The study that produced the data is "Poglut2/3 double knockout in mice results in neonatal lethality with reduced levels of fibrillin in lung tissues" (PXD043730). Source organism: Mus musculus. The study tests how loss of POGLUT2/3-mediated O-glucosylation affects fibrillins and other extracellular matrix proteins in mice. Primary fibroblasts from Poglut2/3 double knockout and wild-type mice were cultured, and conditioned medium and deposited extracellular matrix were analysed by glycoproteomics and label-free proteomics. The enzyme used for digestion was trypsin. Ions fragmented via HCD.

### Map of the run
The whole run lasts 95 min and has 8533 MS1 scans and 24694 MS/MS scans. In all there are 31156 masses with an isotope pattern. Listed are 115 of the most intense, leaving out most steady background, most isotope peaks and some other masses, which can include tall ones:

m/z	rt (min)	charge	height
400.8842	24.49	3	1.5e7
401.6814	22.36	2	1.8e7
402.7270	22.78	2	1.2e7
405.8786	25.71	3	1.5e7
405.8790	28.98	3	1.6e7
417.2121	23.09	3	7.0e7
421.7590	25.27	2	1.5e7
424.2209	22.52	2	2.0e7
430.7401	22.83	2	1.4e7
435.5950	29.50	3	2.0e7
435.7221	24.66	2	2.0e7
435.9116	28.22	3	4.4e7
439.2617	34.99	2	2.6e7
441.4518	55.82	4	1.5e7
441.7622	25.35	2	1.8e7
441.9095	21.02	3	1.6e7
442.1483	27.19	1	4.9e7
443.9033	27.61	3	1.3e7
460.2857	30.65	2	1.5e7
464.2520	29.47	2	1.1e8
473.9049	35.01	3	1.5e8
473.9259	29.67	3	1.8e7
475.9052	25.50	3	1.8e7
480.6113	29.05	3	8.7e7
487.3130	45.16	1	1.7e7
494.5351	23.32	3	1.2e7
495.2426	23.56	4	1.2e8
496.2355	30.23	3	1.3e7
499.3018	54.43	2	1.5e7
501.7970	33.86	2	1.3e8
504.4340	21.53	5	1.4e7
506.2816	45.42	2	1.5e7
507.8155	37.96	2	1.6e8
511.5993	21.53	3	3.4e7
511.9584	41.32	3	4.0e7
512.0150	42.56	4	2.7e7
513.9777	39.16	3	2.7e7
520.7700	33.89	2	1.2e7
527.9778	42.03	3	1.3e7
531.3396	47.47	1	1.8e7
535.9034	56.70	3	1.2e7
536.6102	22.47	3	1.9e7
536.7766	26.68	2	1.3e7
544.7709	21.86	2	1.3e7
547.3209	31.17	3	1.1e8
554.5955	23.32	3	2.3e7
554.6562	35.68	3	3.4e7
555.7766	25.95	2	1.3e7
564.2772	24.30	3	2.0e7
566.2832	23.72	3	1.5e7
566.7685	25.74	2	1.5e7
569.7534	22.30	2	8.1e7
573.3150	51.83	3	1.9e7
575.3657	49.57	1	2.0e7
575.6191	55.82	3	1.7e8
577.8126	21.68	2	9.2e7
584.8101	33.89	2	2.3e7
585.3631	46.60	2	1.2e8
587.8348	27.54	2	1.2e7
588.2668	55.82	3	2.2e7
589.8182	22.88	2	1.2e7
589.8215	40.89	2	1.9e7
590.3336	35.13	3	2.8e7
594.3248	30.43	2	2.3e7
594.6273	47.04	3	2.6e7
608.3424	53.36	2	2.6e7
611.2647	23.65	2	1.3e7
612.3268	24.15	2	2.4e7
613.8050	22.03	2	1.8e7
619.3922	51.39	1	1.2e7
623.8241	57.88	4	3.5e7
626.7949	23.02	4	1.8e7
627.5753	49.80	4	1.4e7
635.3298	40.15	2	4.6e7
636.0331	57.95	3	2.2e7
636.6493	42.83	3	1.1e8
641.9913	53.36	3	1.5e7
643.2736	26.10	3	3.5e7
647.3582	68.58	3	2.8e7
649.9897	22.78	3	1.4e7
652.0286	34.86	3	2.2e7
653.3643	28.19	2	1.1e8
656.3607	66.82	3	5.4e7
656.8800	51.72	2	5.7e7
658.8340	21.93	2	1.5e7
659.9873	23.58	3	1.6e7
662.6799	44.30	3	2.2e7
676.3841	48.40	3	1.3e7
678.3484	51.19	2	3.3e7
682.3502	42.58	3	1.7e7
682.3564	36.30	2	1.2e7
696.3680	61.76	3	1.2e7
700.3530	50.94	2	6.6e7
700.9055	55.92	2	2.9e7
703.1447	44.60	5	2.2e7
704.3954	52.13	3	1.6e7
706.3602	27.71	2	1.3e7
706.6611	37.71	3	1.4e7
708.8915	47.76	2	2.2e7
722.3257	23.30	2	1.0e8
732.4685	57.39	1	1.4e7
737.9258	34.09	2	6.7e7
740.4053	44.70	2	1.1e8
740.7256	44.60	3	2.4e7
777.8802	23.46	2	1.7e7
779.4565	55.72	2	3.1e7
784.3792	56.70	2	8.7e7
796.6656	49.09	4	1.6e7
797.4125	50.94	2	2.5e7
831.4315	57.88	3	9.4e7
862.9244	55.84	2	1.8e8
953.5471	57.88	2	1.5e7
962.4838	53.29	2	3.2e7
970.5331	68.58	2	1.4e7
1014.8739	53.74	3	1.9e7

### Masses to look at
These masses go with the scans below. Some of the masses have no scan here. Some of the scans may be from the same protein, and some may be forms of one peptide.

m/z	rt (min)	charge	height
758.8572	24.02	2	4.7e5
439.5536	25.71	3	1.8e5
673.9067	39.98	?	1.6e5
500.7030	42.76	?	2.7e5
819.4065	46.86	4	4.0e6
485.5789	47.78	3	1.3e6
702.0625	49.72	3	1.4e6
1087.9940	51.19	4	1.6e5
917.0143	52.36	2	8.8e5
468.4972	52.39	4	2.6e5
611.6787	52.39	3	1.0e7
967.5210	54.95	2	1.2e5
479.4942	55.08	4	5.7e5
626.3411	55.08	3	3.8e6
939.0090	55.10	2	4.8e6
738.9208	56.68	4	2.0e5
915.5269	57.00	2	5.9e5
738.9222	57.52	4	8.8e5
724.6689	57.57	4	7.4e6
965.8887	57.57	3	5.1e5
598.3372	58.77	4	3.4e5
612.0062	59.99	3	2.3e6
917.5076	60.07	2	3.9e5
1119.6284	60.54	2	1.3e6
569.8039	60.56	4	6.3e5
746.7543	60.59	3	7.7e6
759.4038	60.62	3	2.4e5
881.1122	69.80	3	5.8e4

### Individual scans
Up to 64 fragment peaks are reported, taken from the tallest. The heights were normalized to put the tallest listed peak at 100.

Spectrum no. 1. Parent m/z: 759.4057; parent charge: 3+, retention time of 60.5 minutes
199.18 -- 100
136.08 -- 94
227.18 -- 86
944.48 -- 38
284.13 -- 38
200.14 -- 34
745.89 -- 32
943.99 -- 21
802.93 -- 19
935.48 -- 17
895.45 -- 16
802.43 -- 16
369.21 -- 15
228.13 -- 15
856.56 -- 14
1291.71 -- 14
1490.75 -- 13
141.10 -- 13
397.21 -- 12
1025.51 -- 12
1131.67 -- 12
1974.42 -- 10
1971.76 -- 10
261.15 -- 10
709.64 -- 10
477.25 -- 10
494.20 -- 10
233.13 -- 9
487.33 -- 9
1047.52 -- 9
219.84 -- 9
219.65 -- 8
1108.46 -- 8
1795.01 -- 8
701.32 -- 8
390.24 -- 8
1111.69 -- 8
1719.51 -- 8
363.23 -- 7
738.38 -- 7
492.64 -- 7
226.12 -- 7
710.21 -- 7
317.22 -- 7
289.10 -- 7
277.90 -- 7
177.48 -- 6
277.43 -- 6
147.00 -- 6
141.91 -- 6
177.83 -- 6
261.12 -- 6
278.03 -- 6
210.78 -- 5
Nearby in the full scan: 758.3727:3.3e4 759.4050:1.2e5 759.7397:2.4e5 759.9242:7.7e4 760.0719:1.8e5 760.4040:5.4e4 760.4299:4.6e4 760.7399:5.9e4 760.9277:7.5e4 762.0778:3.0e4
Labelled peaks: y2 at 261.15, y4 at 487.33, y13 at 1490.75, y13^2 at 745.89, y14^2 at 802.43, y16^2 at 895.45, y17^2 at 943.99, y18^2 at 1025.51, b2 at 227.18, b3 at 390.24, y17-17^2 at 935.48, a2 at 199.18, internal LN-28 at 200.14, internal LN at 228.13, internal YP-28 at 233.13, internal YP at 261.12, internal PAD at 284.13, internal PADI at 397.21, immonium Y at 136.08, y14^2+i at 802.93, y17^2+i at 944.48
Likeliest peptide: LLYPADIPVGNDQLLELLNK plus a potassium ion in place of a proton (+37.956 Da), site not determined [40%]
Protein: Periostin (Postn, Q62009), if the peptide is right

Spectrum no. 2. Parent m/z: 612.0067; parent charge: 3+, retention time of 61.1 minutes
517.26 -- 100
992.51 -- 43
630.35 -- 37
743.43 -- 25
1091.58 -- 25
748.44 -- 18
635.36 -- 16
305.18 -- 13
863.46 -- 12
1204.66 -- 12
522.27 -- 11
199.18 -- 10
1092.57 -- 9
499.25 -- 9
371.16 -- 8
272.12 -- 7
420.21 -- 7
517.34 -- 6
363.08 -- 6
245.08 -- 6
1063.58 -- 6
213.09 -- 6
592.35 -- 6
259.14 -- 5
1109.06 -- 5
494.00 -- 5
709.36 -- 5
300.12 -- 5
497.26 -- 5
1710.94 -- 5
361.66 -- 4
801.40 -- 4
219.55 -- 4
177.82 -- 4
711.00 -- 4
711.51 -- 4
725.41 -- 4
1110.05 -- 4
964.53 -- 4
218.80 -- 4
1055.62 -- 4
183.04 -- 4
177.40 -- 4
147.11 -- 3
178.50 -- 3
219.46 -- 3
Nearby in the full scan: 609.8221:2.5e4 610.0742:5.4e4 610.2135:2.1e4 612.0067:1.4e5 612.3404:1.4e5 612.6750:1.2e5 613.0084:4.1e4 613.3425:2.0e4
Labelled peaks: y1 at 147.11, y3 at 305.18, y4 at 420.21, y5 at 517.26, y5^2 at 259.14, y6 at 630.35, y7 at 743.43, y13^2 at 725.41, b3 at 272.12, b5 at 522.27, b6 at 635.36, b7 at 748.44, b8 at 863.46, b9 at 992.51, b10 at 1091.58, b11 at 1204.66, y5-18 at 499.25, a10 at 1063.58, internal PD at 213.09, internal DE at 245.08, internal PDS at 300.12, internal PDSA at 371.16
Likeliest peptide: N[Deamidated]GVIHLIDEVLIPDSAK [98%]
Protein: Periostin (Postn, Q62009)

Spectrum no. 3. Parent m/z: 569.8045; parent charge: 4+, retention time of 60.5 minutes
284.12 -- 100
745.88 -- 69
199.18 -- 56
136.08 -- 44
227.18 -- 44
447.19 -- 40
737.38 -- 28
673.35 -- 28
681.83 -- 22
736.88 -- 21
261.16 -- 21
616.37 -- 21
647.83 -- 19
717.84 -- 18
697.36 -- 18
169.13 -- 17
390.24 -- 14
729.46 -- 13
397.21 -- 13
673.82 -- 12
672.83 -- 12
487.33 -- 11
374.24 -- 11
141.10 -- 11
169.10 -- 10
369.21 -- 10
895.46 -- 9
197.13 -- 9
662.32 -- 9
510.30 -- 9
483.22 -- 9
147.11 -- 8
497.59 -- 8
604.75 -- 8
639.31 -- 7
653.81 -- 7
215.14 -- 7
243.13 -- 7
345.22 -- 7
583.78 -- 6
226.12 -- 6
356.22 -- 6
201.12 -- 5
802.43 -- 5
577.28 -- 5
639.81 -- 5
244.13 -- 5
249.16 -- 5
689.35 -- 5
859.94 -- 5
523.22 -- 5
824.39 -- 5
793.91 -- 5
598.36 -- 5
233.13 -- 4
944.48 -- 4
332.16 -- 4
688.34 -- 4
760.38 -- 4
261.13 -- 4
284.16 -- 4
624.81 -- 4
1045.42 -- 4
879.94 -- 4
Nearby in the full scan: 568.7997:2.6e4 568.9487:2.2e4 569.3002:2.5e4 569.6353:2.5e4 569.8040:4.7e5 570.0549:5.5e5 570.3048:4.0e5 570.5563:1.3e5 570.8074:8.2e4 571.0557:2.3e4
Labelled peaks: y1 at 147.11, y2 at 261.16, y3 at 374.24, y4 at 487.33, y5 at 616.37, y6 at 729.46, y11^2 at 647.83, y12^2 at 697.36, y13^2 at 745.88, y14^2 at 802.43, y15^2 at 859.94, y16^2 at 895.46, b2 at 227.18, b3 at 390.24, b6 at 673.35, y2-17 at 244.13, y5-18 at 598.36, y6-18^2 at 356.22, y11-17^2 at 639.31, y12-18^2 at 688.34, y13-18^2 at 736.88, y13-17^2 at 737.38, y14-17^2 at 793.91, a2 at 199.18, internal PA-28 at 141.10, internal PA at 169.10, internal PV-28 at 169.13, internal PV at 197.13, internal LE-28 at 215.14, internal LE at 243.13, internal PAD at 284.12, internal YPA at 332.16, internal PADI at 397.21, internal YPAD at 447.19, immonium Y at 136.08
Likeliest peptide: LLYPADIPVGNDQLLELLNK with a calcium ion in place of two protons (+37.947 Da) (unlocalised) [90%]
Protein: Periostin (Postn, Q62009)

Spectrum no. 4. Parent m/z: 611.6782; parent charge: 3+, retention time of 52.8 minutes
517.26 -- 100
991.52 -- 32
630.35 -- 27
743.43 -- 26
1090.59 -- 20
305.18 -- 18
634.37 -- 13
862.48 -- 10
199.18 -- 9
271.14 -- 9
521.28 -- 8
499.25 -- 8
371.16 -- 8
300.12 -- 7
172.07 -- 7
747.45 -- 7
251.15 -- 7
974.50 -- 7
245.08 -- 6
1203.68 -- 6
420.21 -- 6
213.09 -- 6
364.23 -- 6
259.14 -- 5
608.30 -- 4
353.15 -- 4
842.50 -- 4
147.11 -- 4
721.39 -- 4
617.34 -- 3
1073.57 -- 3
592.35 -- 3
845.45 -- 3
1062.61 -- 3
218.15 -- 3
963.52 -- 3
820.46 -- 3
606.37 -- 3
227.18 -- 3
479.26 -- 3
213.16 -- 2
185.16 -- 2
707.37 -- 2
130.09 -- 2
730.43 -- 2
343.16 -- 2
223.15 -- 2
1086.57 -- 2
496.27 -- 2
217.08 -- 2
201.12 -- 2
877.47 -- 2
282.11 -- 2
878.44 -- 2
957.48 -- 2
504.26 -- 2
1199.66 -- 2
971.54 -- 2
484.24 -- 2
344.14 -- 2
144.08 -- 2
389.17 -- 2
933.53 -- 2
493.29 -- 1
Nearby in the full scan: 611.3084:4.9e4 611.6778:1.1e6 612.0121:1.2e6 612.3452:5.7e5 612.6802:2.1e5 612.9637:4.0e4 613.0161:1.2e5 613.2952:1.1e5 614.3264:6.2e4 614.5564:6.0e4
Compared with scan 2, the neutral mass is about 0.99 Da lighter. Recurring here: scan 2's y1, y3, y4, y5, y5^2, y6 and y7. Shifted by that mass: scan 2's b3 to 271.14, b5 to 521.28, b6 to 634.37, b7 to 747.45, b8 to 862.48.
Labelled peaks: y1 at 147.11, y2 at 218.15, y3 at 305.18, y4 at 420.21, y5 at 517.26, y5^2 at 259.14, y6 at 630.35, y7 at 743.43, y8 at 842.50, y9 at 971.54, y10 at 1086.57, y11 at 1199.66, b2 at 172.07, b3 at 271.14, b5 at 521.28, b6 at 634.37, b7 at 747.45, b8 at 862.48, b9 at 991.52, b9^2 at 496.27, b10 at 1090.59, b11 at 1203.68, y1-17 at 130.09, y2-17 at 201.12, y5-18 at 499.25, b5-17 at 504.26, b6-17 at 617.34, b7-17 at 730.43, b8-17 at 845.45, b9-17 at 974.50, b10-17 at 1073.57, a2 at 144.08, a5 at 493.29, a6 at 606.37, a9 at 963.52, internal VI-28 at 185.16, internal LI-28 at 199.18, internal PD at 213.09, internal VI at 213.16, internal DE-28 at 217.08, internal IH-28 at 223.15, internal LI at 227.18, internal DE at 245.08, internal IH at 251.15, internal PDS-18 at 282.11, internal PDS at 300.12, internal DEV at 344.14, internal IHL at 364.23, internal PDSA at 371.16, internal HLID at 479.26
Likeliest peptide: NGVIHLIDEVLIPDSAK [99%]
Protein: Periostin (Postn, Q62009)

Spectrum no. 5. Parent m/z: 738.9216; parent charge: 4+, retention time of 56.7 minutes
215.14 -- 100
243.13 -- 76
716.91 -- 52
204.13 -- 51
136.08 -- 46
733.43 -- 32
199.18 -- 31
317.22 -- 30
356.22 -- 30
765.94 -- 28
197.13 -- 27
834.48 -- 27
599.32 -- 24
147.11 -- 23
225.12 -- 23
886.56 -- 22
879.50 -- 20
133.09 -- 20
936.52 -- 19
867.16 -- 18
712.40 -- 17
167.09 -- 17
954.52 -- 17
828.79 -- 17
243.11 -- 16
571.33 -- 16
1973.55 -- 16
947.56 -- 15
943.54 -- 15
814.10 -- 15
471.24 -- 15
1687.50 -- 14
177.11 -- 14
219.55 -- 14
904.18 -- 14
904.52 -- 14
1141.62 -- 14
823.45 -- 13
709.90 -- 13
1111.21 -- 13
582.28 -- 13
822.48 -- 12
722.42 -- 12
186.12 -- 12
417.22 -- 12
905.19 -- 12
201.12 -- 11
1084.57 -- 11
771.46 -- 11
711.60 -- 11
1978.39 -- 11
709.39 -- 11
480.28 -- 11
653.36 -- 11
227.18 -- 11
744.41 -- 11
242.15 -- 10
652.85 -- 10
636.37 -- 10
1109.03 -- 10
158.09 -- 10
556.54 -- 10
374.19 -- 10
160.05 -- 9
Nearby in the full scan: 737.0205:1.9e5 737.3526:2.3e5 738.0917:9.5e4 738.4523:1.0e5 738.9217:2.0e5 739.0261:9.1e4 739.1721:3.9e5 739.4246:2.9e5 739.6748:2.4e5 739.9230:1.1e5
Labelled peaks: y1 at 147.11, y2 at 204.13, y3 at 317.22, y4 at 480.28, y6 at 636.37, y7 at 733.43, y8 at 834.48, y9 at 947.56, y10 at 1141.62, y10^2 at 571.33, y11^2 at 652.85, y12^2 at 709.39, y13^2 at 765.94, y14^2 at 822.48, y15^2 at 879.50, y16^2 at 943.54, y20^3 at 771.46, y22^3 at 828.79, y24^3 at 904.18, b2 at 243.13, b3 at 356.22, b9 at 954.52, y2-18 at 186.12, b2-18 at 225.12, b9-18 at 936.52, a2 at 215.14, internal LL-28 at 199.18, internal LL at 227.18, internal LQ at 242.15, internal QN at 243.11, internal PGVY at 417.22, internal LYH[Carbamidomethyl] at 471.24, immonium Y at 136.08, y11^2+i at 653.36
Likeliest peptide: ELLIGDKNALQNIILYH[Carbamidomethyl]LTPGVYIGK [90%]
Protein: Periostin (Postn, Q62009)

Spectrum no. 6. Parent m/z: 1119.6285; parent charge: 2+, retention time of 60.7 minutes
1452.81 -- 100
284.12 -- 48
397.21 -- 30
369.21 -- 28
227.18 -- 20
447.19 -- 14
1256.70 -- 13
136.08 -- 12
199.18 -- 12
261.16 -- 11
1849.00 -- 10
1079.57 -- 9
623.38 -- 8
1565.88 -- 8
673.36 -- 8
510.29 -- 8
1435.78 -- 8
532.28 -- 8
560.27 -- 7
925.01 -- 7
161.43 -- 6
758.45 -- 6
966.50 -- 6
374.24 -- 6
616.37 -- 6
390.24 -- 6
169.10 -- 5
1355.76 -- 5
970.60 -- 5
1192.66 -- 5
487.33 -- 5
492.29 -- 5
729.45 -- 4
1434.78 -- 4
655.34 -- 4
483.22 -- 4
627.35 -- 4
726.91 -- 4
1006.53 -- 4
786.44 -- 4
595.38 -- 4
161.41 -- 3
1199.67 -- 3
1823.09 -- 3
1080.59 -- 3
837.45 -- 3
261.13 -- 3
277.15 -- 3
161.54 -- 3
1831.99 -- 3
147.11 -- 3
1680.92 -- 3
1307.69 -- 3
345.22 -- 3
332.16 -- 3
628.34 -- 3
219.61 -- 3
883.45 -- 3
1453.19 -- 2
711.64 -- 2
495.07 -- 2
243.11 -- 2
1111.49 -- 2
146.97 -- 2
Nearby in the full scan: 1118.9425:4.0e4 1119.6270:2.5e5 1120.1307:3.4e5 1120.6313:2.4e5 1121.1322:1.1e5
Compared with scan 3, this peptide measures about 37.95 Da lighter. Recurring here: scan 3's b3, b6, y1, y2, y3, y4, y5 and y6. Moved by the same mass, divided by the ion's charge: that scan's y13^2 to 726.91.
Labelled peaks: y1 at 147.11, y2 at 261.16, y3 at 374.24, y4 at 487.33, y5 at 616.37, y6 at 729.45, y8 at 970.60, y10 at 1199.67, y11 at 1256.70, y12 at 1355.76, y13 at 1452.81, y13^2 at 726.91, y14 at 1565.88, y15 at 1680.92, y17 at 1849.00, y17^2 at 925.01, b2 at 227.18, b3 at 390.24, b6 at 673.36, b7 at 786.44, y13-17 at 1435.78, y17-17 at 1831.99, b6-18 at 655.34, a2 at 199.18, a7 at 758.45, internal PA at 169.10, internal YP at 261.13, internal LY at 277.15, internal PAD at 284.12, internal PADI at 397.21, internal YPAD at 447.19, internal PVGND at 483.22, immonium Y at 136.08
Likeliest peptide: LLYPADIPVGNDQLLELLNK [99%]
Protein: Periostin (Postn, Q62009)

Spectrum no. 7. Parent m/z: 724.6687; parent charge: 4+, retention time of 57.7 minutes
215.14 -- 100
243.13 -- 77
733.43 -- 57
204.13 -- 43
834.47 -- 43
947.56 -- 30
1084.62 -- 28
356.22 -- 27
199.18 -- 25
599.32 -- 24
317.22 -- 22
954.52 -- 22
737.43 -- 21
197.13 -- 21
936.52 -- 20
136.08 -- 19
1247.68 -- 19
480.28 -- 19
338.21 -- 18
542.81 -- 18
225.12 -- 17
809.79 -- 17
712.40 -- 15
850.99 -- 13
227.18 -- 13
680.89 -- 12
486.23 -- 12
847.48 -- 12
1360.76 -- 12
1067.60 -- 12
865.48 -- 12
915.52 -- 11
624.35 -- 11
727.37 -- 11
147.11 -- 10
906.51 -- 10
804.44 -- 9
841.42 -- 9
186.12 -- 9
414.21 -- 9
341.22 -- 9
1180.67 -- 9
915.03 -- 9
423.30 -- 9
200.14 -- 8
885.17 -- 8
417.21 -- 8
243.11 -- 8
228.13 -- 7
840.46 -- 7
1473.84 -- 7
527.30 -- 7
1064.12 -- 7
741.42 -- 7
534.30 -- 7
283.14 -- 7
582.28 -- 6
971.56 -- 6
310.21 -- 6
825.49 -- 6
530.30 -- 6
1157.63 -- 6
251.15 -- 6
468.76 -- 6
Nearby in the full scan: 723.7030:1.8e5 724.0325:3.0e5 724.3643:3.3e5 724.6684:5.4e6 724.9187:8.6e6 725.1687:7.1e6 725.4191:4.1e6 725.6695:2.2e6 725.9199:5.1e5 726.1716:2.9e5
Relative to scan 5, the neutral mass is about 57.01 Da lighter. Recurring here: scan 5's b9, y1, y2, y3, y4, y7, y8 and y9. Moved by the same mass, divided by the ion's charge: that scan's y10 to 1084.62, y10^2 to 542.81, y11^2 to 624.35, y12^2 to 680.89, y13^2 to 737.43.
Labelled peaks: y1 at 147.11, y2 at 204.13, y3 at 317.22, y4 at 480.28, y7 at 733.43, y8 at 834.47, y9 at 947.56, y10 at 1084.62, y10^2 at 542.81, y11 at 1247.68, y11^2 at 624.35, y12 at 1360.76, y12^2 at 680.89, y13 at 1473.84, y13^2 at 737.43, y15^2 at 850.99, y16^2 at 915.03, y17^2 at 971.56, y19^2 at 1064.12, y22^3 at 809.79, y23^3 at 847.48, y24^3 at 885.17, b2 at 243.13, b3 at 356.22, b9 at 954.52, b10 at 1067.60, b16^2 at 906.51, y2-18 at 186.12, b2-18 at 225.12, b3-18 at 338.21, b8-18 at 865.48, b9-18 at 936.52, b9-18^2 at 468.76, a2 at 215.14, internal LL-28 at 199.18, internal NI-28 at 200.14, internal LL at 227.18, internal NI at 228.13, internal QN at 243.11, internal HL at 251.15, internal NII at 341.22, internal LYH at 414.21, internal PGVY at 417.21, internal ILYH at 527.30, internal PGVYI at 530.30, immonium Y at 136.08, y16^2+i at 915.52
Likeliest peptide: ELLIGDKNALQNIILYHLTPGVYIGK [99%]
Protein: Periostin (Postn, Q62009)

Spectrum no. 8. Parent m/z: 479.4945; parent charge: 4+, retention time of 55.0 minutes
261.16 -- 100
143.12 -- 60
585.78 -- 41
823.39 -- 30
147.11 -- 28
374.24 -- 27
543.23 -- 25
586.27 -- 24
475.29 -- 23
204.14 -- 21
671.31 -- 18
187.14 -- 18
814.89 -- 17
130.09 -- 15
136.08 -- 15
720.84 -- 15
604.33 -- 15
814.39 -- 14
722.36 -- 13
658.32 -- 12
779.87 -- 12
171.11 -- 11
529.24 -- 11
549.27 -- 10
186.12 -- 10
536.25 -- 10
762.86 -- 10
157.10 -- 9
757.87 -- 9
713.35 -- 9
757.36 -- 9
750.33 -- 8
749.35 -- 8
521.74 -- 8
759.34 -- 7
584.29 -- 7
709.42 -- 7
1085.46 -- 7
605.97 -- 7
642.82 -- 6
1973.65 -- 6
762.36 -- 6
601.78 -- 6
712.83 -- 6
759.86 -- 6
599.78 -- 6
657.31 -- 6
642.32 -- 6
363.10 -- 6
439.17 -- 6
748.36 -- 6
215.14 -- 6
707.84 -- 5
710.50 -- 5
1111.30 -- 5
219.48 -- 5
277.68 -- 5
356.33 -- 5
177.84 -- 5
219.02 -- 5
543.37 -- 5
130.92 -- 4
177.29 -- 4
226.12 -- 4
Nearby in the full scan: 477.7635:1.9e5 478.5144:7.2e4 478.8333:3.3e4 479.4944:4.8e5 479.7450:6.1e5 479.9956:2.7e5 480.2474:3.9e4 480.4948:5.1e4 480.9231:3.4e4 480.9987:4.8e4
Labelled peaks: none made
Likeliest peptide: no confident match

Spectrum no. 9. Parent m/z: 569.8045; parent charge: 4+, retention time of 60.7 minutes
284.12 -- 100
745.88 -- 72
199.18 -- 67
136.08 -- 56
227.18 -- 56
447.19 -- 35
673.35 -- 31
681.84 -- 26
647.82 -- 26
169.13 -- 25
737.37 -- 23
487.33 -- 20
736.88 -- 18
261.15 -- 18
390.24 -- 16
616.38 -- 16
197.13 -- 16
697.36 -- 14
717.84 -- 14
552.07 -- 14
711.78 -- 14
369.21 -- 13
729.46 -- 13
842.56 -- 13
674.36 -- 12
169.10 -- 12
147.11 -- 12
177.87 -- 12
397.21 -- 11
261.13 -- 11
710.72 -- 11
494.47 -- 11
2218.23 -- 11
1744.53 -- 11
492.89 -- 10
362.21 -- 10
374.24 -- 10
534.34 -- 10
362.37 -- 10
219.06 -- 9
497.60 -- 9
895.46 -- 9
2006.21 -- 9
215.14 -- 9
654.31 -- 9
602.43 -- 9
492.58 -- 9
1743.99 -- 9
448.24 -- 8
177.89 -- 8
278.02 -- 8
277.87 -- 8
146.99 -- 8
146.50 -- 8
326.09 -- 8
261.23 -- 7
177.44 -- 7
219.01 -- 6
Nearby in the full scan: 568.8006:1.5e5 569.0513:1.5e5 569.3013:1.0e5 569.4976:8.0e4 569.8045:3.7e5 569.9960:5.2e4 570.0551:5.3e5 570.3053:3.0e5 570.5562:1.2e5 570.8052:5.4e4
The same precursor as scan 3 and at about the same time. Recurring here: that scan's y3, y4, y5, y6, y11^2, y12^2, y13^2 and y16^2.
Labelled peaks: y1 at 147.11, y2 at 261.15, y3 at 374.24, y4 at 487.33, y5 at 616.38, y6 at 729.46, y11^2 at 647.82, y12^2 at 697.36, y13^2 at 745.88, y16^2 at 895.46, b2 at 227.18, b3 at 390.24, b6 at 673.35, y13-18^2 at 736.88, y13-17^2 at 737.37, a2 at 199.18, internal PA at 169.10, internal PV-28 at 169.13, internal PV at 197.13, internal YP at 261.13, internal PAD at 284.12, internal PADI at 397.21, internal YPAD at 447.19, immonium Y at 136.08
Likeliest peptide: LLYPADIPVGNDQLLELLNK + a calcium ion in place of two protons (+37.947 Da) (site open) [90%]
Protein: Periostin (Postn, Q62009)

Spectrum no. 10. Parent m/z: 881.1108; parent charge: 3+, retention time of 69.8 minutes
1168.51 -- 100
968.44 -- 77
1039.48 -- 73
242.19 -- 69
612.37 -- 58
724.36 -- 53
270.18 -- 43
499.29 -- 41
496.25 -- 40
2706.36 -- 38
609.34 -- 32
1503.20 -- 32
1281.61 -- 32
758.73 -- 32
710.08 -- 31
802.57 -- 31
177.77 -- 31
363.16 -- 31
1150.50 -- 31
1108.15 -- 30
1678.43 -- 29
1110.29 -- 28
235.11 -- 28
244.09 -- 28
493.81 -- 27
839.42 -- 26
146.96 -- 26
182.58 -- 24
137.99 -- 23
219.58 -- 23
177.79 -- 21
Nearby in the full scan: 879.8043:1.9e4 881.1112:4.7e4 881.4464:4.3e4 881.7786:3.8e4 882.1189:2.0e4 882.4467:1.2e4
Labelled peaks: y4 at 496.25, y5 at 609.34, y6 at 724.36, y8 at 968.44, y9 at 1039.48, y10 at 1168.51, y11 at 1281.61, b2 at 270.18, b4 at 499.29, b5 at 612.37, y10-18 at 1150.50, a2 at 242.19, internal SF at 235.11, internal QD at 244.09
Likeliest peptide: [Carbamidomethyl]-VLTQIGTSIQDFLEAEDDLSSFR [40%]
Protein: Periostin (Postn, Q62009), if the peptide is right

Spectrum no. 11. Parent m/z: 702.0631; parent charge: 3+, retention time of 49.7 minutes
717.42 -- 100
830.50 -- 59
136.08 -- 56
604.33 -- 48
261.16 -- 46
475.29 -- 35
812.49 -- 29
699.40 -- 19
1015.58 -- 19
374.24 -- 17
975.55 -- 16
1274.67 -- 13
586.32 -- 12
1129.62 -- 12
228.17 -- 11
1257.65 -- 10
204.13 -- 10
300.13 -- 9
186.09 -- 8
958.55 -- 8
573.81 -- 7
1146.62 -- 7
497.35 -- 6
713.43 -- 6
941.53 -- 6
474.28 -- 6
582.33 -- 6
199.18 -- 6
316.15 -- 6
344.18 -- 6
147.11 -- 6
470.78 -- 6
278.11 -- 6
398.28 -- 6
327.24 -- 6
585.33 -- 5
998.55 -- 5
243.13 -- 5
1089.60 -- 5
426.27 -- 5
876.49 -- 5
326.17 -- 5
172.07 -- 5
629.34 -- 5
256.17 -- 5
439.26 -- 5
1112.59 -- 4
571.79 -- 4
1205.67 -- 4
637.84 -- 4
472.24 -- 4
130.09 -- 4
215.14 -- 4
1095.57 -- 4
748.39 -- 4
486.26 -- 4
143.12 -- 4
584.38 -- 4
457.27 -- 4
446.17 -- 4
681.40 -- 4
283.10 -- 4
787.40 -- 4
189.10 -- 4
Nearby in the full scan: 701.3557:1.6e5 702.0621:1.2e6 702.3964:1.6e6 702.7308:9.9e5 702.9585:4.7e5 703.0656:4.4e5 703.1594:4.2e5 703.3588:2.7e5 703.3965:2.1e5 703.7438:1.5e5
Labelled peaks: y1 at 147.11, y2 at 204.13, y3 at 261.16, y4 at 374.24, y5 at 475.29, y6 at 604.33, y7 at 717.42, y8 at 830.50, y9 at 958.55, y10 at 1015.58, y11 at 1129.62, b2 at 228.17, b3 at 327.24, b5 at 497.35, b6 at 584.38, b7 at 699.40, b8 at 812.49, b9 at 975.55, b10 at 1089.60, b11 at 1146.62, b11^2 at 573.81, b12 at 1274.67, b12^2 at 637.84, y1-17 at 130.09, y6-18 at 586.32, y9-17 at 941.53, y9-18^2 at 470.78, y10-17 at 998.55, y11-17 at 1112.59, b7-18 at 681.40, b12-17 at 1257.65, internal NG at 172.07, internal GQ at 186.09, internal TI at 215.14, internal LE at 243.13, internal YN at 278.11, internal NGQ at 300.13, internal LSD at 316.15, internal LET-18 at 326.17, internal LET at 344.18, internal KVGL at 398.28, immonium Y at 136.08
Likeliest peptide: VKVGLSDLYNGQILETIGGK [99%]
Protein: Periostin (Postn, Q62009)

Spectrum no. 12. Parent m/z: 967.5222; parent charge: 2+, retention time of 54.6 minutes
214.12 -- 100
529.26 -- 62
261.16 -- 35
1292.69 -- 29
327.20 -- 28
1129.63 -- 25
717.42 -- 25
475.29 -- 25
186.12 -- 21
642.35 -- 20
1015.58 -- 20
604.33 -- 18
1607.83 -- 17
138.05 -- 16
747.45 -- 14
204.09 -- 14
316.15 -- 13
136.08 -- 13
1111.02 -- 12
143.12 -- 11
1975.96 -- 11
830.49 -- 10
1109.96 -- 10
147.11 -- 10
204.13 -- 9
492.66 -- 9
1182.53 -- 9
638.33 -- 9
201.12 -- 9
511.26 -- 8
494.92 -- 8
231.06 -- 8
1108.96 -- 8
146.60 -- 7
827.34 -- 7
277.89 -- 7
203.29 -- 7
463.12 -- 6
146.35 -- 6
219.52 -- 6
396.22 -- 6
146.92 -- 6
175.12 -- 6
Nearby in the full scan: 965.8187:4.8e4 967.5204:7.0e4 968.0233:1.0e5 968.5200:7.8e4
Against scan 11, the neutral mass is about 170.14 Da lighter. Shared peaks include that scan's y2, y3, y5, y6, y7, y8, y10 and y11. Shifted by that mass: scan 11's b5 to 327.20 (b3 here), b7 to 529.26 (b5 here), b8 to 642.35 (b6 here).
Labelled peaks: y1 at 147.11, y2 at 204.13, y3 at 261.16, y5 at 475.29, y6 at 604.33, y7 at 717.42, y8 at 830.49, y10 at 1015.58, y11 at 1129.63, y12 at 1292.69, y15 at 1607.83, b2 at 214.12, b3 at 327.20, b5 at 529.26, b6 at 642.35, y12-17^2 at 638.33, b5-18 at 511.26, a2 at 186.12, internal LS at 201.12, internal LSD at 316.15, immonium Y at 136.08
Likeliest peptide: [Carbamidomethyl]-VGLSDLYNGQILETIGGK [75%]
Protein: Periostin (Postn, Q62009), if the peptide is right

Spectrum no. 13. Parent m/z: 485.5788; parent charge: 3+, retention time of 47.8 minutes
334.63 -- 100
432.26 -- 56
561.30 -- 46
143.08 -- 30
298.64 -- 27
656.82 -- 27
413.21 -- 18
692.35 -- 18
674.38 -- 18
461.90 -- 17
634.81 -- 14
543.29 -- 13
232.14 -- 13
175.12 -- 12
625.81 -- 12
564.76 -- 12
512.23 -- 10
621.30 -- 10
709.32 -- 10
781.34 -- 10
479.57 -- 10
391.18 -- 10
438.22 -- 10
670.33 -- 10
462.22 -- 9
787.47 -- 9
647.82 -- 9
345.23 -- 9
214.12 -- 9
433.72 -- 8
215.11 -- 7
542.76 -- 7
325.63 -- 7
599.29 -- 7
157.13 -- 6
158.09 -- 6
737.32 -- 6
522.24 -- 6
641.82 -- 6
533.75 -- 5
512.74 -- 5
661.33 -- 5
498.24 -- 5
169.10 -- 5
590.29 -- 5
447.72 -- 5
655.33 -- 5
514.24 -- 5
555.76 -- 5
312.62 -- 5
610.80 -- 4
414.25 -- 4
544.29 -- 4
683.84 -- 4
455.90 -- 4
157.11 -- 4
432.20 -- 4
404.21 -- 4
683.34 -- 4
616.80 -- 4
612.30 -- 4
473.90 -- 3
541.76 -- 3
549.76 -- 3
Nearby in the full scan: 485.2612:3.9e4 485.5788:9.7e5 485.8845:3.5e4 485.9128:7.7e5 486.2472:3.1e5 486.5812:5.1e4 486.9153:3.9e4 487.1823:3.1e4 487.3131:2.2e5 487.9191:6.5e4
Labelled peaks: y1 at 175.12, y2 at 232.14, y3 at 345.23, y4 at 432.26, y5 at 561.30, y6 at 674.38, y7 at 787.47, y9^2 at 514.24, y10^2 at 564.76, y11^2 at 621.30, y12^2 at 656.82, y12^3 at 438.22, y13^2 at 692.35, y13^3 at 461.90, b2 at 143.08, b3 at 214.12, b8 at 781.34, y1-18 at 157.11, y1-17 at 158.09, y2-17 at 215.11, y4-18 at 414.25, y5-18 at 543.29, y10-18^2 at 555.76, y11-18^2 at 612.30, y12-18^2 at 647.82, y13-18^2 at 683.34, parent-18^3 at 479.57, y13-18^2+i at 683.84
Likeliest peptide: AAAITSDLLESLGR + a calcium ion in place of two protons (+37.947 Da) (site open) [90%]
Protein: Periostin (Postn, Q62009)

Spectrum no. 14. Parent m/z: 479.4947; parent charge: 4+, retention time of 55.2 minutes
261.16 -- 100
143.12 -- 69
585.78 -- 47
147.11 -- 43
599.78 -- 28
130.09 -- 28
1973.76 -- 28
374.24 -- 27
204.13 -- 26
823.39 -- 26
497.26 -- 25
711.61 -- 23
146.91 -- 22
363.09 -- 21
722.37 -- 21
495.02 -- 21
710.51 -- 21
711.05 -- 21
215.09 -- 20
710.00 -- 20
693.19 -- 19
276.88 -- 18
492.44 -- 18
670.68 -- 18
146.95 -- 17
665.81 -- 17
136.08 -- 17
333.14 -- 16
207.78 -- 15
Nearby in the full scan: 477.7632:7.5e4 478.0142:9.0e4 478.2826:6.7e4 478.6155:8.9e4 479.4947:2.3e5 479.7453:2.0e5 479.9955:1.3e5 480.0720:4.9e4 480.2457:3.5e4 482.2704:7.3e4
Labelled peaks: y1 at 147.11, y2 at 204.13, y3 at 261.16, y4 at 374.24, y12^2 at 665.81, y13^2 at 722.37, y15^2 at 823.39, y1-17 at 130.09, immonium Y at 136.08
Likeliest peptide: VGLSDLYNGQILETIGGK and a calcium ion in place of two protons (+37.947 Da), position not fixed by the fragments [40%]
Protein: Periostin (Postn, Q62009), if the peptide is right

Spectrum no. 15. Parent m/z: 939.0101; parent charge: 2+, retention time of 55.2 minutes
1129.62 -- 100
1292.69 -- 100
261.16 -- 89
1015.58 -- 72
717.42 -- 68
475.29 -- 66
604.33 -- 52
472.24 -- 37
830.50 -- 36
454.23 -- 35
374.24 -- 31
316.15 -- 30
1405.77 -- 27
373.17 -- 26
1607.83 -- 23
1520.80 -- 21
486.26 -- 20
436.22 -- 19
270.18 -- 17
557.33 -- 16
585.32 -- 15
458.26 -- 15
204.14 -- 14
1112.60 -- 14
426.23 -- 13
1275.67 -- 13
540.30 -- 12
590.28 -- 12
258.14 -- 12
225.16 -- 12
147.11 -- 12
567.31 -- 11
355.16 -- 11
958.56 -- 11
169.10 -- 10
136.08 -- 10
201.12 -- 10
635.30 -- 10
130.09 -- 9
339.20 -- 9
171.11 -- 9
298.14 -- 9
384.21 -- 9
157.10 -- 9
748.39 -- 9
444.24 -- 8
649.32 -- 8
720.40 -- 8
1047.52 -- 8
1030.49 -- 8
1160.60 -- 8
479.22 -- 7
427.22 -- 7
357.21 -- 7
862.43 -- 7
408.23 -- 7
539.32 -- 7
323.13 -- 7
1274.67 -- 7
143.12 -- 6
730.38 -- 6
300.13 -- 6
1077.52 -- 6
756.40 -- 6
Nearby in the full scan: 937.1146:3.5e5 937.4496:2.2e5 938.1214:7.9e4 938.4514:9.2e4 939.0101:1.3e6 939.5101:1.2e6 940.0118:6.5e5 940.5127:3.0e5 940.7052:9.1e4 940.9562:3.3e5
Relative to scan 11, the neutral mass is about 227.16 Da lighter. The peaks in common include scan 11's y4, y5, y6, y7, y8, y9, y10 and y11. Moved by the same mass: scan 11's b5 to 270.18 (b3 here), b6 to 357.21 (b4 here), b7 to 472.24 (b5 here), b8 to 585.32 (b6 here), b9 to 748.39 (b7 here).
Labelled peaks: y1 at 147.11, y2 at 204.14, y3 at 261.16, y4 at 374.24, y5 at 475.29, y6 at 604.33, y7 at 717.42, y8 at 830.50, y9 at 958.56, y10 at 1015.58, y11 at 1129.62, y12 at 1292.69, y13 at 1405.77, y14 at 1520.80, y15 at 1607.83, b2 at 157.10, b3 at 270.18, b4 at 357.21, b5 at 472.24, b6 at 585.32, b7 at 748.39, b8 at 862.43, b10 at 1047.52, b11 at 1160.60, y1-17 at 130.09, y5-17 at 458.26, y11-17 at 1112.60, y12-18 at 1274.67, y12-17 at 1275.67, b4-18 at 339.20, b5-18 at 454.23, b6-18 at 567.31, b7-18 at 730.38, b10-17 at 1030.49, a5 at 444.24, a6 at 557.33, a7 at 720.40, internal GL-28 at 143.12, internal GL at 171.11, internal LS at 201.12, internal GLS at 258.14, internal LSD-18 at 298.14, internal NGQ at 300.13, internal LSD at 316.15, internal GLSD at 373.17, internal SDLY at 479.22, immonium Y at 136.08
Likeliest peptide: VGLSDLYNGQILETIGGK [99%]
Protein: Periostin (Postn, Q62009)

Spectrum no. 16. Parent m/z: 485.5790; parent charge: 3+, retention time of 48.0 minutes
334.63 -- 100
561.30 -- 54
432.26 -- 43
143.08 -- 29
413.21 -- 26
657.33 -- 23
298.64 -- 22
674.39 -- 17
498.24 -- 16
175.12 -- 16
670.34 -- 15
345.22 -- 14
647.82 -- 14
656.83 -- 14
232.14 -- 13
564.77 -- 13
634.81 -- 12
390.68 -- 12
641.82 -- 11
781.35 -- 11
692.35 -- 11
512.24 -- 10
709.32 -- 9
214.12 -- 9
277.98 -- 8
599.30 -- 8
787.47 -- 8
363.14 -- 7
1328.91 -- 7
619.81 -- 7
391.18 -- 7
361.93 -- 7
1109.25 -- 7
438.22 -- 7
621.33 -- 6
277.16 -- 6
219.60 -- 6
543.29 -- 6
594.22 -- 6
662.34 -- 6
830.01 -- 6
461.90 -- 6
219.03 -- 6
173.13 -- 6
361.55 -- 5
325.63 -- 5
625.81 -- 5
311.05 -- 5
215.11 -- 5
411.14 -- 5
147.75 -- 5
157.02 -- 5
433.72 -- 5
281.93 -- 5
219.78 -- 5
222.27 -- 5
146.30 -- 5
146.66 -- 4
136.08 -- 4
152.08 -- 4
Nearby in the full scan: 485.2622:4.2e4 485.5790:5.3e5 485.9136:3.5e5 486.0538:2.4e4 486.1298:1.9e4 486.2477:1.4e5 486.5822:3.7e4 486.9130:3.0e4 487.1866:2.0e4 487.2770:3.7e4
Same precursor as scan 13 and at about the same time. Recurring here: that scan's y4, y5, y6, y7, y10^2, y12^2, y12^3 and y13^3.
Labelled peaks: y1 at 175.12, y2 at 232.14, y3 at 345.22, y4 at 432.26, y5 at 561.30, y6 at 674.39, y7 at 787.47, y10^2 at 564.77, y12^2 at 656.83, y12^3 at 438.22, y13^3 at 461.90, b2 at 143.08, b3 at 214.12, b8 at 781.35, y2-17 at 215.11, y5-18 at 543.29, y12-18^2 at 647.82
Likeliest peptide: AAAITSDLLESLGR with a calcium ion in place of two protons (+37.947 Da); the site is not settled [90%]
Protein: Periostin (Postn, Q62009)

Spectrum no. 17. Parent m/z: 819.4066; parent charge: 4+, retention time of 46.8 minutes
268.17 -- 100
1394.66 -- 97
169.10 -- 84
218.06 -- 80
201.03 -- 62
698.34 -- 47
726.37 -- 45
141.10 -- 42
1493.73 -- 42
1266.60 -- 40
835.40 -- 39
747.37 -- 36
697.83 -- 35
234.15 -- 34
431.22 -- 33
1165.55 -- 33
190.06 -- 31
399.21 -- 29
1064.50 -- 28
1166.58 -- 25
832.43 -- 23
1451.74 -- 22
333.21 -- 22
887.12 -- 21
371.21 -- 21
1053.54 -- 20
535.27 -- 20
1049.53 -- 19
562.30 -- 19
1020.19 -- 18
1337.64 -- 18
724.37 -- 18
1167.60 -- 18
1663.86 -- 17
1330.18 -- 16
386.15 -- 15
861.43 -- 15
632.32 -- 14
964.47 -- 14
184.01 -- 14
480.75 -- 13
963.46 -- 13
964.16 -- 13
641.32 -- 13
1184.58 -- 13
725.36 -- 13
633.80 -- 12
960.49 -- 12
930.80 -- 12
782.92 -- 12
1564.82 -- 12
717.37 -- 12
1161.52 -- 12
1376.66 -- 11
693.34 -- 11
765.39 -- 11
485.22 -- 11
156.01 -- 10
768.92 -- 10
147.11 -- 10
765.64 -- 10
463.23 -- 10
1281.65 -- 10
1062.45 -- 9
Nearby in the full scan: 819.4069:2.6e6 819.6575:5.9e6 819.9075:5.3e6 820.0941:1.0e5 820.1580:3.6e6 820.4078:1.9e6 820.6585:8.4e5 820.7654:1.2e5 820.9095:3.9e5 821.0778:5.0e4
Labelled peaks: y1 at 147.11, y2 at 234.15, y3 at 333.21, y5 at 535.27, y6 at 698.34, y7 at 835.40, y8 at 963.46, y9 at 1064.50, y10 at 1165.55, y11 at 1266.60, y11^2 at 633.80, y12 at 1337.64, y13 at 1394.66, y13^2 at 697.83, y14 at 1493.73, y14^2 at 747.37, y16^2 at 832.43, y20^2 at 1049.53, y22^2 at 1167.60, y24^2 at 1281.65, y25^2 at 1330.18, y25^3 at 887.12, y26^3 at 930.80, b2 at 218.06, b4 at 386.15, b5 at 485.22, y4-17 at 431.22, y13-18 at 1376.66, a2 at 190.06, internal PA-28 at 141.10, internal PA at 169.10, internal PAV at 268.17, internal PAVM at 399.21, internal PIDH at 463.23, internal PIDHV at 562.30, internal PIDHVY at 725.36
Likeliest peptide: GC[Carbamidomethyl]PAVMPIDHVYGTLGIVGATTTQHYSDVSK [99%]
Protein: Periostin (Postn, Q62009)

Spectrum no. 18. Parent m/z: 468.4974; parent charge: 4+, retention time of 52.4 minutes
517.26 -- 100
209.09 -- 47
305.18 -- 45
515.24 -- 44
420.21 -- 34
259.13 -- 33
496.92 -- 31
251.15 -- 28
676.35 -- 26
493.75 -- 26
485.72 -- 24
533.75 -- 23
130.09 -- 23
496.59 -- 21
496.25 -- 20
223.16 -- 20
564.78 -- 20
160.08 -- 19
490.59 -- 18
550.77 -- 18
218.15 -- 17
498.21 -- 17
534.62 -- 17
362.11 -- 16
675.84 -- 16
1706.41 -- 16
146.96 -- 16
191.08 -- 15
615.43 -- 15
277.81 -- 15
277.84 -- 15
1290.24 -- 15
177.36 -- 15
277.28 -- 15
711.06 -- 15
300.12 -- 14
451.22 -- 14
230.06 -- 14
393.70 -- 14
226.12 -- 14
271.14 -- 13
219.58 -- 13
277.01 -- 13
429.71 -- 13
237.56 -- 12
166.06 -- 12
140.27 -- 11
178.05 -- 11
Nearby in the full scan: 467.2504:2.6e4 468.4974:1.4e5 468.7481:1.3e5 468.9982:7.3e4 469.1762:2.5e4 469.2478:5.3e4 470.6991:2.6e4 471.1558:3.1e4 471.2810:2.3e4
Compared with scan 4, this peptide measures about 37.95 Da heavier. Recurring here: scan 4's b3, y2, y3, y4, y5 and y5^2. Shifted by that mass, divided by the ion's charge: that scan's b9^2 to 515.24.
Labelled peaks: y2 at 218.15, y3 at 305.18, y4 at 420.21, y5 at 517.26, y5^2 at 259.13, y12^2 at 675.84, y13^3 at 496.59, b3 at 271.14, b9^2 at 515.24, b10^2 at 564.78, y1-17 at 130.09, internal PDS at 300.12, y13^3+i at 496.92
Likeliest peptide: NGVIHLIDEVLIPDSAK and a calcium ion in place of two protons (+37.947 Da), position not fixed by the fragments [90%]
Protein: Periostin (Postn, Q62009)

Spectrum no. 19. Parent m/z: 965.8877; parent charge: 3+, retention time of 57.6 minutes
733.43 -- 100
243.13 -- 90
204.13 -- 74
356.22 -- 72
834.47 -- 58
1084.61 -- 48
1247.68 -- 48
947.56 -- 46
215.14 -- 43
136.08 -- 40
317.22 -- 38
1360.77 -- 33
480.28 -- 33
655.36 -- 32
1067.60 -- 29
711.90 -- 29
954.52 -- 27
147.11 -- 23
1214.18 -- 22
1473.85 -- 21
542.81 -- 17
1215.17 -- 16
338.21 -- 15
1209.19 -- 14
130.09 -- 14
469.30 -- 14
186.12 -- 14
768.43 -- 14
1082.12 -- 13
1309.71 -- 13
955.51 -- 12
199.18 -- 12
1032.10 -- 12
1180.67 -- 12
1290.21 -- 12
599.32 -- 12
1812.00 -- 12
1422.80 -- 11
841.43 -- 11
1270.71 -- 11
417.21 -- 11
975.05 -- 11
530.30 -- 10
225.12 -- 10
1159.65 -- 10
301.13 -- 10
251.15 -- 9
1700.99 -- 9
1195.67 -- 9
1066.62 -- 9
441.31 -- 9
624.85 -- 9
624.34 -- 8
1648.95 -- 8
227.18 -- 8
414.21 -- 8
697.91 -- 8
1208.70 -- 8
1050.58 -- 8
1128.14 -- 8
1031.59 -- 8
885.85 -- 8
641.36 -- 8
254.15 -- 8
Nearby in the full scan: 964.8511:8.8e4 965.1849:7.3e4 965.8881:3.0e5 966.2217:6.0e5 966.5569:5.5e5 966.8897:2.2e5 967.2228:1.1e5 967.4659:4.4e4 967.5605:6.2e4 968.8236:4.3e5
Same neutral mass as scan 7, in a different charge state and at about the same time. Shared peaks include that scan's y8, y9, y10, y10^2, y11, y11^2, y12 and y13.
Labelled peaks: y1 at 147.11, y2 at 204.13, y3 at 317.22, y4 at 480.28, y7 at 733.43, y8 at 834.47, y9 at 947.56, y10 at 1084.61, y10^2 at 542.81, y11 at 1247.68, y11^2 at 624.34, y12 at 1360.77, y13 at 1473.85, y15 at 1700.99, y20^2 at 1128.14, y22^2 at 1214.18, y23^2 at 1270.71, b2 at 243.13, b3 at 356.22, b4 at 469.30, b9 at 954.52, b10 at 1067.60, b11 at 1195.67, b12 at 1309.71, b12^2 at 655.36, b13 at 1422.80, b13^2 at 711.90, b15 at 1648.95, b17^2 at 975.05, b18^2 at 1031.59, b19^2 at 1082.12, b22^2 at 1208.70, b23^2 at 1290.21, y1-17 at 130.09, y2-18 at 186.12, y10-18 at 1066.62, b2-18 at 225.12, b3-18 at 338.21, b10-17 at 1050.58, a2 at 215.14, a4 at 441.31, internal LL-28 at 199.18, internal LL at 227.18, internal HL at 251.15, internal PGV at 254.15, internal YH at 301.13, internal LYH at 414.21, internal PGVY at 417.21, internal PGVYI at 530.30, immonium Y at 136.08, y11^2+i at 624.85, b18^2+i at 1032.10
Likeliest peptide: ELLIGDKNALQNIILYHLTPGVYIGK [99%]
Protein: Periostin (Postn, Q62009)

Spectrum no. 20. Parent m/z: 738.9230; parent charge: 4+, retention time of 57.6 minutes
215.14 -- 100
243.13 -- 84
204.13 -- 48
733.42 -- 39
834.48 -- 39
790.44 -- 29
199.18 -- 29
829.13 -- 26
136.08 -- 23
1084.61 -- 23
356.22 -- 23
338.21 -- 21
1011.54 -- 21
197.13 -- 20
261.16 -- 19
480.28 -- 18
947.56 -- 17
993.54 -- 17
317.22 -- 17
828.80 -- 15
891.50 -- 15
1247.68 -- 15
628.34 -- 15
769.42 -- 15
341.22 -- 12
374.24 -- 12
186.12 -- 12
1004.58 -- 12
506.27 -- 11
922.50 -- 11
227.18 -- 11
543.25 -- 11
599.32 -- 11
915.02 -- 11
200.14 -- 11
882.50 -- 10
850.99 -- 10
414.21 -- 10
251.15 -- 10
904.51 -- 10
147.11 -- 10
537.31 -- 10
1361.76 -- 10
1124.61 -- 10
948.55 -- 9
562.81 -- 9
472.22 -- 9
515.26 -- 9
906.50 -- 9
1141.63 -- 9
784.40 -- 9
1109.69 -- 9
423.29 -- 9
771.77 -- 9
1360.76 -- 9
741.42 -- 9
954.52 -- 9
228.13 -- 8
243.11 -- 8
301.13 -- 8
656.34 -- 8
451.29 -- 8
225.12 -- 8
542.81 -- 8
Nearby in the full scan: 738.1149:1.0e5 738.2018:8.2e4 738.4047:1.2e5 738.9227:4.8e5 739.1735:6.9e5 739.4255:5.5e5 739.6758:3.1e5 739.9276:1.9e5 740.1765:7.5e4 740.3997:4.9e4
The same precursor as scan 5. A modification may sit on another residue here, which would move the fragments between the two sites. Shared peaks include scan 5's y1, y2, y3, y4, y7, y8, y9 and y22^3.
Labelled peaks: y1 at 147.11, y2 at 204.13, y3 at 317.22, y4 at 480.28, y7 at 733.42, y8 at 834.48, y9 at 947.56, y10 at 1084.61, y10^2 at 542.81, y11 at 1247.68, y12 at 1360.76, y15^2 at 850.99, y16^2 at 915.02, y22^3 at 828.80, b2 at 243.13, b3 at 356.22, b9 at 1011.54, b9^2 at 506.27, b10 at 1124.61, b10^2 at 562.81, y2-18 at 186.12, y16-17^2 at 906.50, b2-18 at 225.12, b3-18 at 338.21, b4-18 at 451.29, b8-18 at 922.50, b9-18 at 993.54, a2 at 215.14, internal LL-28 at 199.18, internal NI-28 at 200.14, internal LL at 227.18, internal NI at 228.13, internal QN at 243.11, internal HL at 251.15, internal YH at 301.13, internal NII at 341.22, internal LYH at 414.21, internal GDK[Carbamidomethyl]N at 472.22, internal YHLT at 515.26, immonium Y at 136.08, y22^3+i at 829.13, y12+i at 1361.76
Likeliest peptide: ELLIGDK[Carbamidomethyl]NALQNIILYHLTPGVYIGK [65%]; or ELLIGD[Carbamidomethyl]KNALQNIILYHLTPGVYIGK [10%]
Protein: Periostin (Postn, Q62009), if the peptide is right

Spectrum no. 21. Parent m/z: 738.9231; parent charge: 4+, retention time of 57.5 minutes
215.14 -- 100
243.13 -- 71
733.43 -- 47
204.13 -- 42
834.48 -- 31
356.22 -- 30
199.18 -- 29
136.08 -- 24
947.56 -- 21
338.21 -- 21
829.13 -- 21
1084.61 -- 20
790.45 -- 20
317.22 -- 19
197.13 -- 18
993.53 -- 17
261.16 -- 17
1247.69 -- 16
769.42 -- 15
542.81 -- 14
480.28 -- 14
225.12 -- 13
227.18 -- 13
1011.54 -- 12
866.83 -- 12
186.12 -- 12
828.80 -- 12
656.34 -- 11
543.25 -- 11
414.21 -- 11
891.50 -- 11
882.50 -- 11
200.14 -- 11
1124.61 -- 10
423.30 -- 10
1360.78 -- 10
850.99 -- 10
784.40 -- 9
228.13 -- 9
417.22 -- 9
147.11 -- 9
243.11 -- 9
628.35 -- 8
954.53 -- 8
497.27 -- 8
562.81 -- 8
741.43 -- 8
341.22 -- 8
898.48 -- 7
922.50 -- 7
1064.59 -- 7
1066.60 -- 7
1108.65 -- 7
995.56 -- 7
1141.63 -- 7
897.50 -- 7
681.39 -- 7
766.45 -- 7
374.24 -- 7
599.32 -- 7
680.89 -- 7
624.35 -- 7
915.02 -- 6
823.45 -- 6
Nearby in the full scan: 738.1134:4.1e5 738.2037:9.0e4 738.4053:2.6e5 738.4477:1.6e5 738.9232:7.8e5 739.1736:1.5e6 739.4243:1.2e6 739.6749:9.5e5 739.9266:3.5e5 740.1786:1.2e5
Same precursor as scan 5. A modification may sit on another residue here, which would move the fragments between the two sites. Shared peaks include that scan's y1, y2, y3, y4, y7, y8, y9 and y22^3.
Labelled peaks: y1 at 147.11, y2 at 204.13, y3 at 317.22, y4 at 480.28, y7 at 733.43, y8 at 834.48, y9 at 947.56, y10 at 1084.61, y10^2 at 542.81, y11 at 1247.69, y11^2 at 624.35, y12 at 1360.78, y12^2 at 680.89, y15^2 at 850.99, y16^2 at 915.02, y22^3 at 828.80, b2 at 243.13, b3 at 356.22, b9 at 1011.54, b10^2 at 562.81, y2-18 at 186.12, y10-18 at 1066.60, b2-18 at 225.12, b3-18 at 338.21, b8-18 at 922.50, b9-18 at 993.53, b9-18^2 at 497.27, a2 at 215.14, internal LL-28 at 199.18, internal NI-28 at 200.14, internal LL at 227.18, internal NI at 228.13, internal QN at 243.11, internal NII at 341.22, internal LYH at 414.21, internal PGVY at 417.22, immonium Y at 136.08, y12^2+i at 681.39, y22^3+i at 829.13
Likeliest peptide: ELLIGDK[Carbamidomethyl]NALQNIILYHLTPGVYIGK [65%]; or ELLIGD[Carbamidomethyl]KNALQNIILYHLTPGVYIGK [10%]
Protein: Periostin (Postn, Q62009), if the peptide is right

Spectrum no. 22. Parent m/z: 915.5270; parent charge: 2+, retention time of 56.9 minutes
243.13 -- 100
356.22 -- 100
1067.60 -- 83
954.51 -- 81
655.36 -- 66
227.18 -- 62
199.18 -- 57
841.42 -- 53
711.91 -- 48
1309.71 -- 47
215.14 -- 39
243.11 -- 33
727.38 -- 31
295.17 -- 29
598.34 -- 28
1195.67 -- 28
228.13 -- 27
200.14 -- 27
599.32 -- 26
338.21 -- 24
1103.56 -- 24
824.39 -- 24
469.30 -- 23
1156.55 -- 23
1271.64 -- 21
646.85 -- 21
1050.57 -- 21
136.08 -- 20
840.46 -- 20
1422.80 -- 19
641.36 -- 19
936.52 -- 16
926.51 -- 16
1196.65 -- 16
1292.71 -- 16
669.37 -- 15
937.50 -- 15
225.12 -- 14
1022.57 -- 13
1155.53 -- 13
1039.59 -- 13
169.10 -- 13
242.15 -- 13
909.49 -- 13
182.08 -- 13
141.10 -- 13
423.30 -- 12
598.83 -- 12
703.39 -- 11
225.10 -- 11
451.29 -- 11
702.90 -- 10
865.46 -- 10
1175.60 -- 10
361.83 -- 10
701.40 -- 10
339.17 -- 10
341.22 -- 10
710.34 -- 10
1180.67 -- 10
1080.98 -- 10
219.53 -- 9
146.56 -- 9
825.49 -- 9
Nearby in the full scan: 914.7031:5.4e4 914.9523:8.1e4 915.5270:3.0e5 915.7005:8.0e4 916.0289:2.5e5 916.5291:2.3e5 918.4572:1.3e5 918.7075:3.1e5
Compared with scan 19, the neutral mass is about 1065.60 Da lighter. The peaks in common include that scan's b4, b9, b10, b11, b12, b12^2, b13 and b13^2. Moved by the same mass: scan 19's y11 to 182.08 (y1 here), y12 to 295.17 (y2 here).
Labelled peaks: y1 at 182.08, y2 at 295.17, b2 at 243.13, b3 at 356.22, b4 at 469.30, b6 at 641.36, b9 at 954.51, b10 at 1067.60, b11 at 1195.67, b11^2 at 598.34, b12 at 1309.71, b12^2 at 655.36, b13 at 1422.80, b13^2 at 711.91, b2-18 at 225.12, b3-18 at 338.21, b4-18 at 451.29, b8-18 at 865.46, b9-18 at 936.52, b9-17 at 937.50, b10-17 at 1050.57, b12-17 at 1292.71, b12-17^2 at 646.85, b13-18^2 at 702.90, b13-17^2 at 703.39, a2 at 215.14, internal LL-28 at 199.18, internal NI-28 at 200.14, internal LL at 227.18, internal NI at 228.13, internal LQ at 242.15, internal QN at 243.11, internal NII at 341.22, immonium Y at 136.08
Likeliest peptide: ELLIGDKNALQNIILY [99%]
Protein: Periostin (Postn, Q62009)

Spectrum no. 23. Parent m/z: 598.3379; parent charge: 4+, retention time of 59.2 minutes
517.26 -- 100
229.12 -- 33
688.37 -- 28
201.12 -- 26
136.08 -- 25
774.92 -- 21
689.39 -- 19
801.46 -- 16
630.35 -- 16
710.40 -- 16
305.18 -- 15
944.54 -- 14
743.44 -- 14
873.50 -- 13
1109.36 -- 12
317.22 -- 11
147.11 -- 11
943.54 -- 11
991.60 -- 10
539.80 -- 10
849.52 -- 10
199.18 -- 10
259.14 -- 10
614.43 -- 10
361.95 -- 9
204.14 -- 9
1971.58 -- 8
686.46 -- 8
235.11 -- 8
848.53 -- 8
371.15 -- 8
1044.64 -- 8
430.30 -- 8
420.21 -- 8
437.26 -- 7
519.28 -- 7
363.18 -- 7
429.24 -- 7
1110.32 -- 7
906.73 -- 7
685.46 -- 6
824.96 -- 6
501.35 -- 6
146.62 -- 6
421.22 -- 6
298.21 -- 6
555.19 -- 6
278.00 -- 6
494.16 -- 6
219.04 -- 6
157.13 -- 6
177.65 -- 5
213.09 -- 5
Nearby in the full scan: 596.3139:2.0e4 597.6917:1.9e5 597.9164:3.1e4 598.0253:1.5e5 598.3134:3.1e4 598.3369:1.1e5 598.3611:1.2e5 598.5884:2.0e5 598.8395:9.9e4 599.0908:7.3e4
Relative to scan 2, this peptide measures about 556.32 Da heavier. The peaks in common include scan 2's y1, y3, y4, y5, y5^2, y6 and y7.
Labelled peaks: y1 at 147.11, y3 at 305.18, y4 at 420.21, y5 at 517.26, y5^2 at 259.14, y6 at 630.35, y7 at 743.44, b2 at 229.12, b4 at 429.24, b10^2 at 539.80, b13^2 at 710.40, b14^2 at 774.92, a2 at 201.12, internal PD at 213.09, internal PDSA at 371.15
Likeliest peptide: DIVTKN[Deamidated]GVIHLIDEVLIPDSAK [90%]
Protein: Periostin (Postn, Q62009)

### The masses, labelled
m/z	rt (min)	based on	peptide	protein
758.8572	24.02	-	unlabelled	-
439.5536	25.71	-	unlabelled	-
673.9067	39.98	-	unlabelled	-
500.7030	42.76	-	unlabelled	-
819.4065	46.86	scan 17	GC[Carbamidomethyl]PAVMPIDHVYGTLGIVGATTTQHYSDVSK	Postn
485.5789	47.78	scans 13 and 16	AAAITSDLLESLGR, carrying a calcium ion in place of two protons (+37.947 Da) at an undetermined site	Postn
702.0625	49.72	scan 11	VKVGLSDLYNGQILETIGGK	Postn
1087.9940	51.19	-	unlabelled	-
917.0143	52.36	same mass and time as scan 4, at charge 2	NGVIHLIDEVLIPDSAK	Postn
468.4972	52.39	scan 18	NGVIHLIDEVLIPDSAK with a calcium ion in place of two protons (+37.947 Da); the site is not settled	Postn
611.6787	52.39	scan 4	NGVIHLIDEVLIPDSAK	Postn
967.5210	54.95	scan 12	[Carbamidomethyl]-VGLSDLYNGQILETIGGK (uncertain)	Postn, if the peptide is right
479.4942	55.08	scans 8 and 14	VGLSDLYNGQILETIGGK, carrying a calcium ion in place of two protons (+37.947 Da) at an undetermined site (only a guess)	Postn, if the peptide is right
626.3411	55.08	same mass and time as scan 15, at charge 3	VGLSDLYNGQILETIGGK	Postn
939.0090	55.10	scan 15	VGLSDLYNGQILETIGGK	Postn
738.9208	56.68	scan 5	ELLIGDKNALQNIILYH[Carbamidomethyl]LTPGVYIGK	Postn
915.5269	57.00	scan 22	ELLIGDKNALQNIILY	Postn
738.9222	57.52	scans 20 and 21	ELLIGDK[Carbamidomethyl]NALQNIILYHLTPGVYIGK (uncertain)	Postn, if the peptide is right
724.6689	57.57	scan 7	ELLIGDKNALQNIILYHLTPGVYIGK	Postn
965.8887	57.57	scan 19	ELLIGDKNALQNIILYHLTPGVYIGK	Postn
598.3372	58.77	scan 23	DIVTKN[Deamidated]GVIHLIDEVLIPDSAK	Postn
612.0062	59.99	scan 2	N[Deamidated]GVIHLIDEVLIPDSAK	Postn
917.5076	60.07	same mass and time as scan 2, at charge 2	N[Deamidated]GVIHLIDEVLIPDSAK	Postn
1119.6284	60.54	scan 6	LLYPADIPVGNDQLLELLNK	Postn
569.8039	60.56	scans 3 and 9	LLYPADIPVGNDQLLELLNK with a calcium ion in place of two protons (+37.947 Da); the site is not settled	Postn
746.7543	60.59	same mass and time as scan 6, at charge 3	LLYPADIPVGNDQLLELLNK	Postn
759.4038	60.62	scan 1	LLYPADIPVGNDQLLELLNK with a potassium ion in place of a proton (+37.956 Da) (unlocalised) (only a guess)	Postn, if the peptide is right
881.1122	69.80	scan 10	[Carbamidomethyl]-VLTQIGTSIQDFLEAEDDLSSFR (only a guess)	Postn, if the peptide is right

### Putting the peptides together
- Scans 2, 3, 4, 5, 6, 7, 9, 11, 13, 15, 16, 17, 18, 19, 22 and 23: 9 peptides of Periostin (Postn, Q62009). These scans cover residues 93-123, 254-267, 352-373, 438-457, 552-577 and 629-648 of its 838 residues. Scans 1, 10, 12, 14, 20 and 21 may belong here too.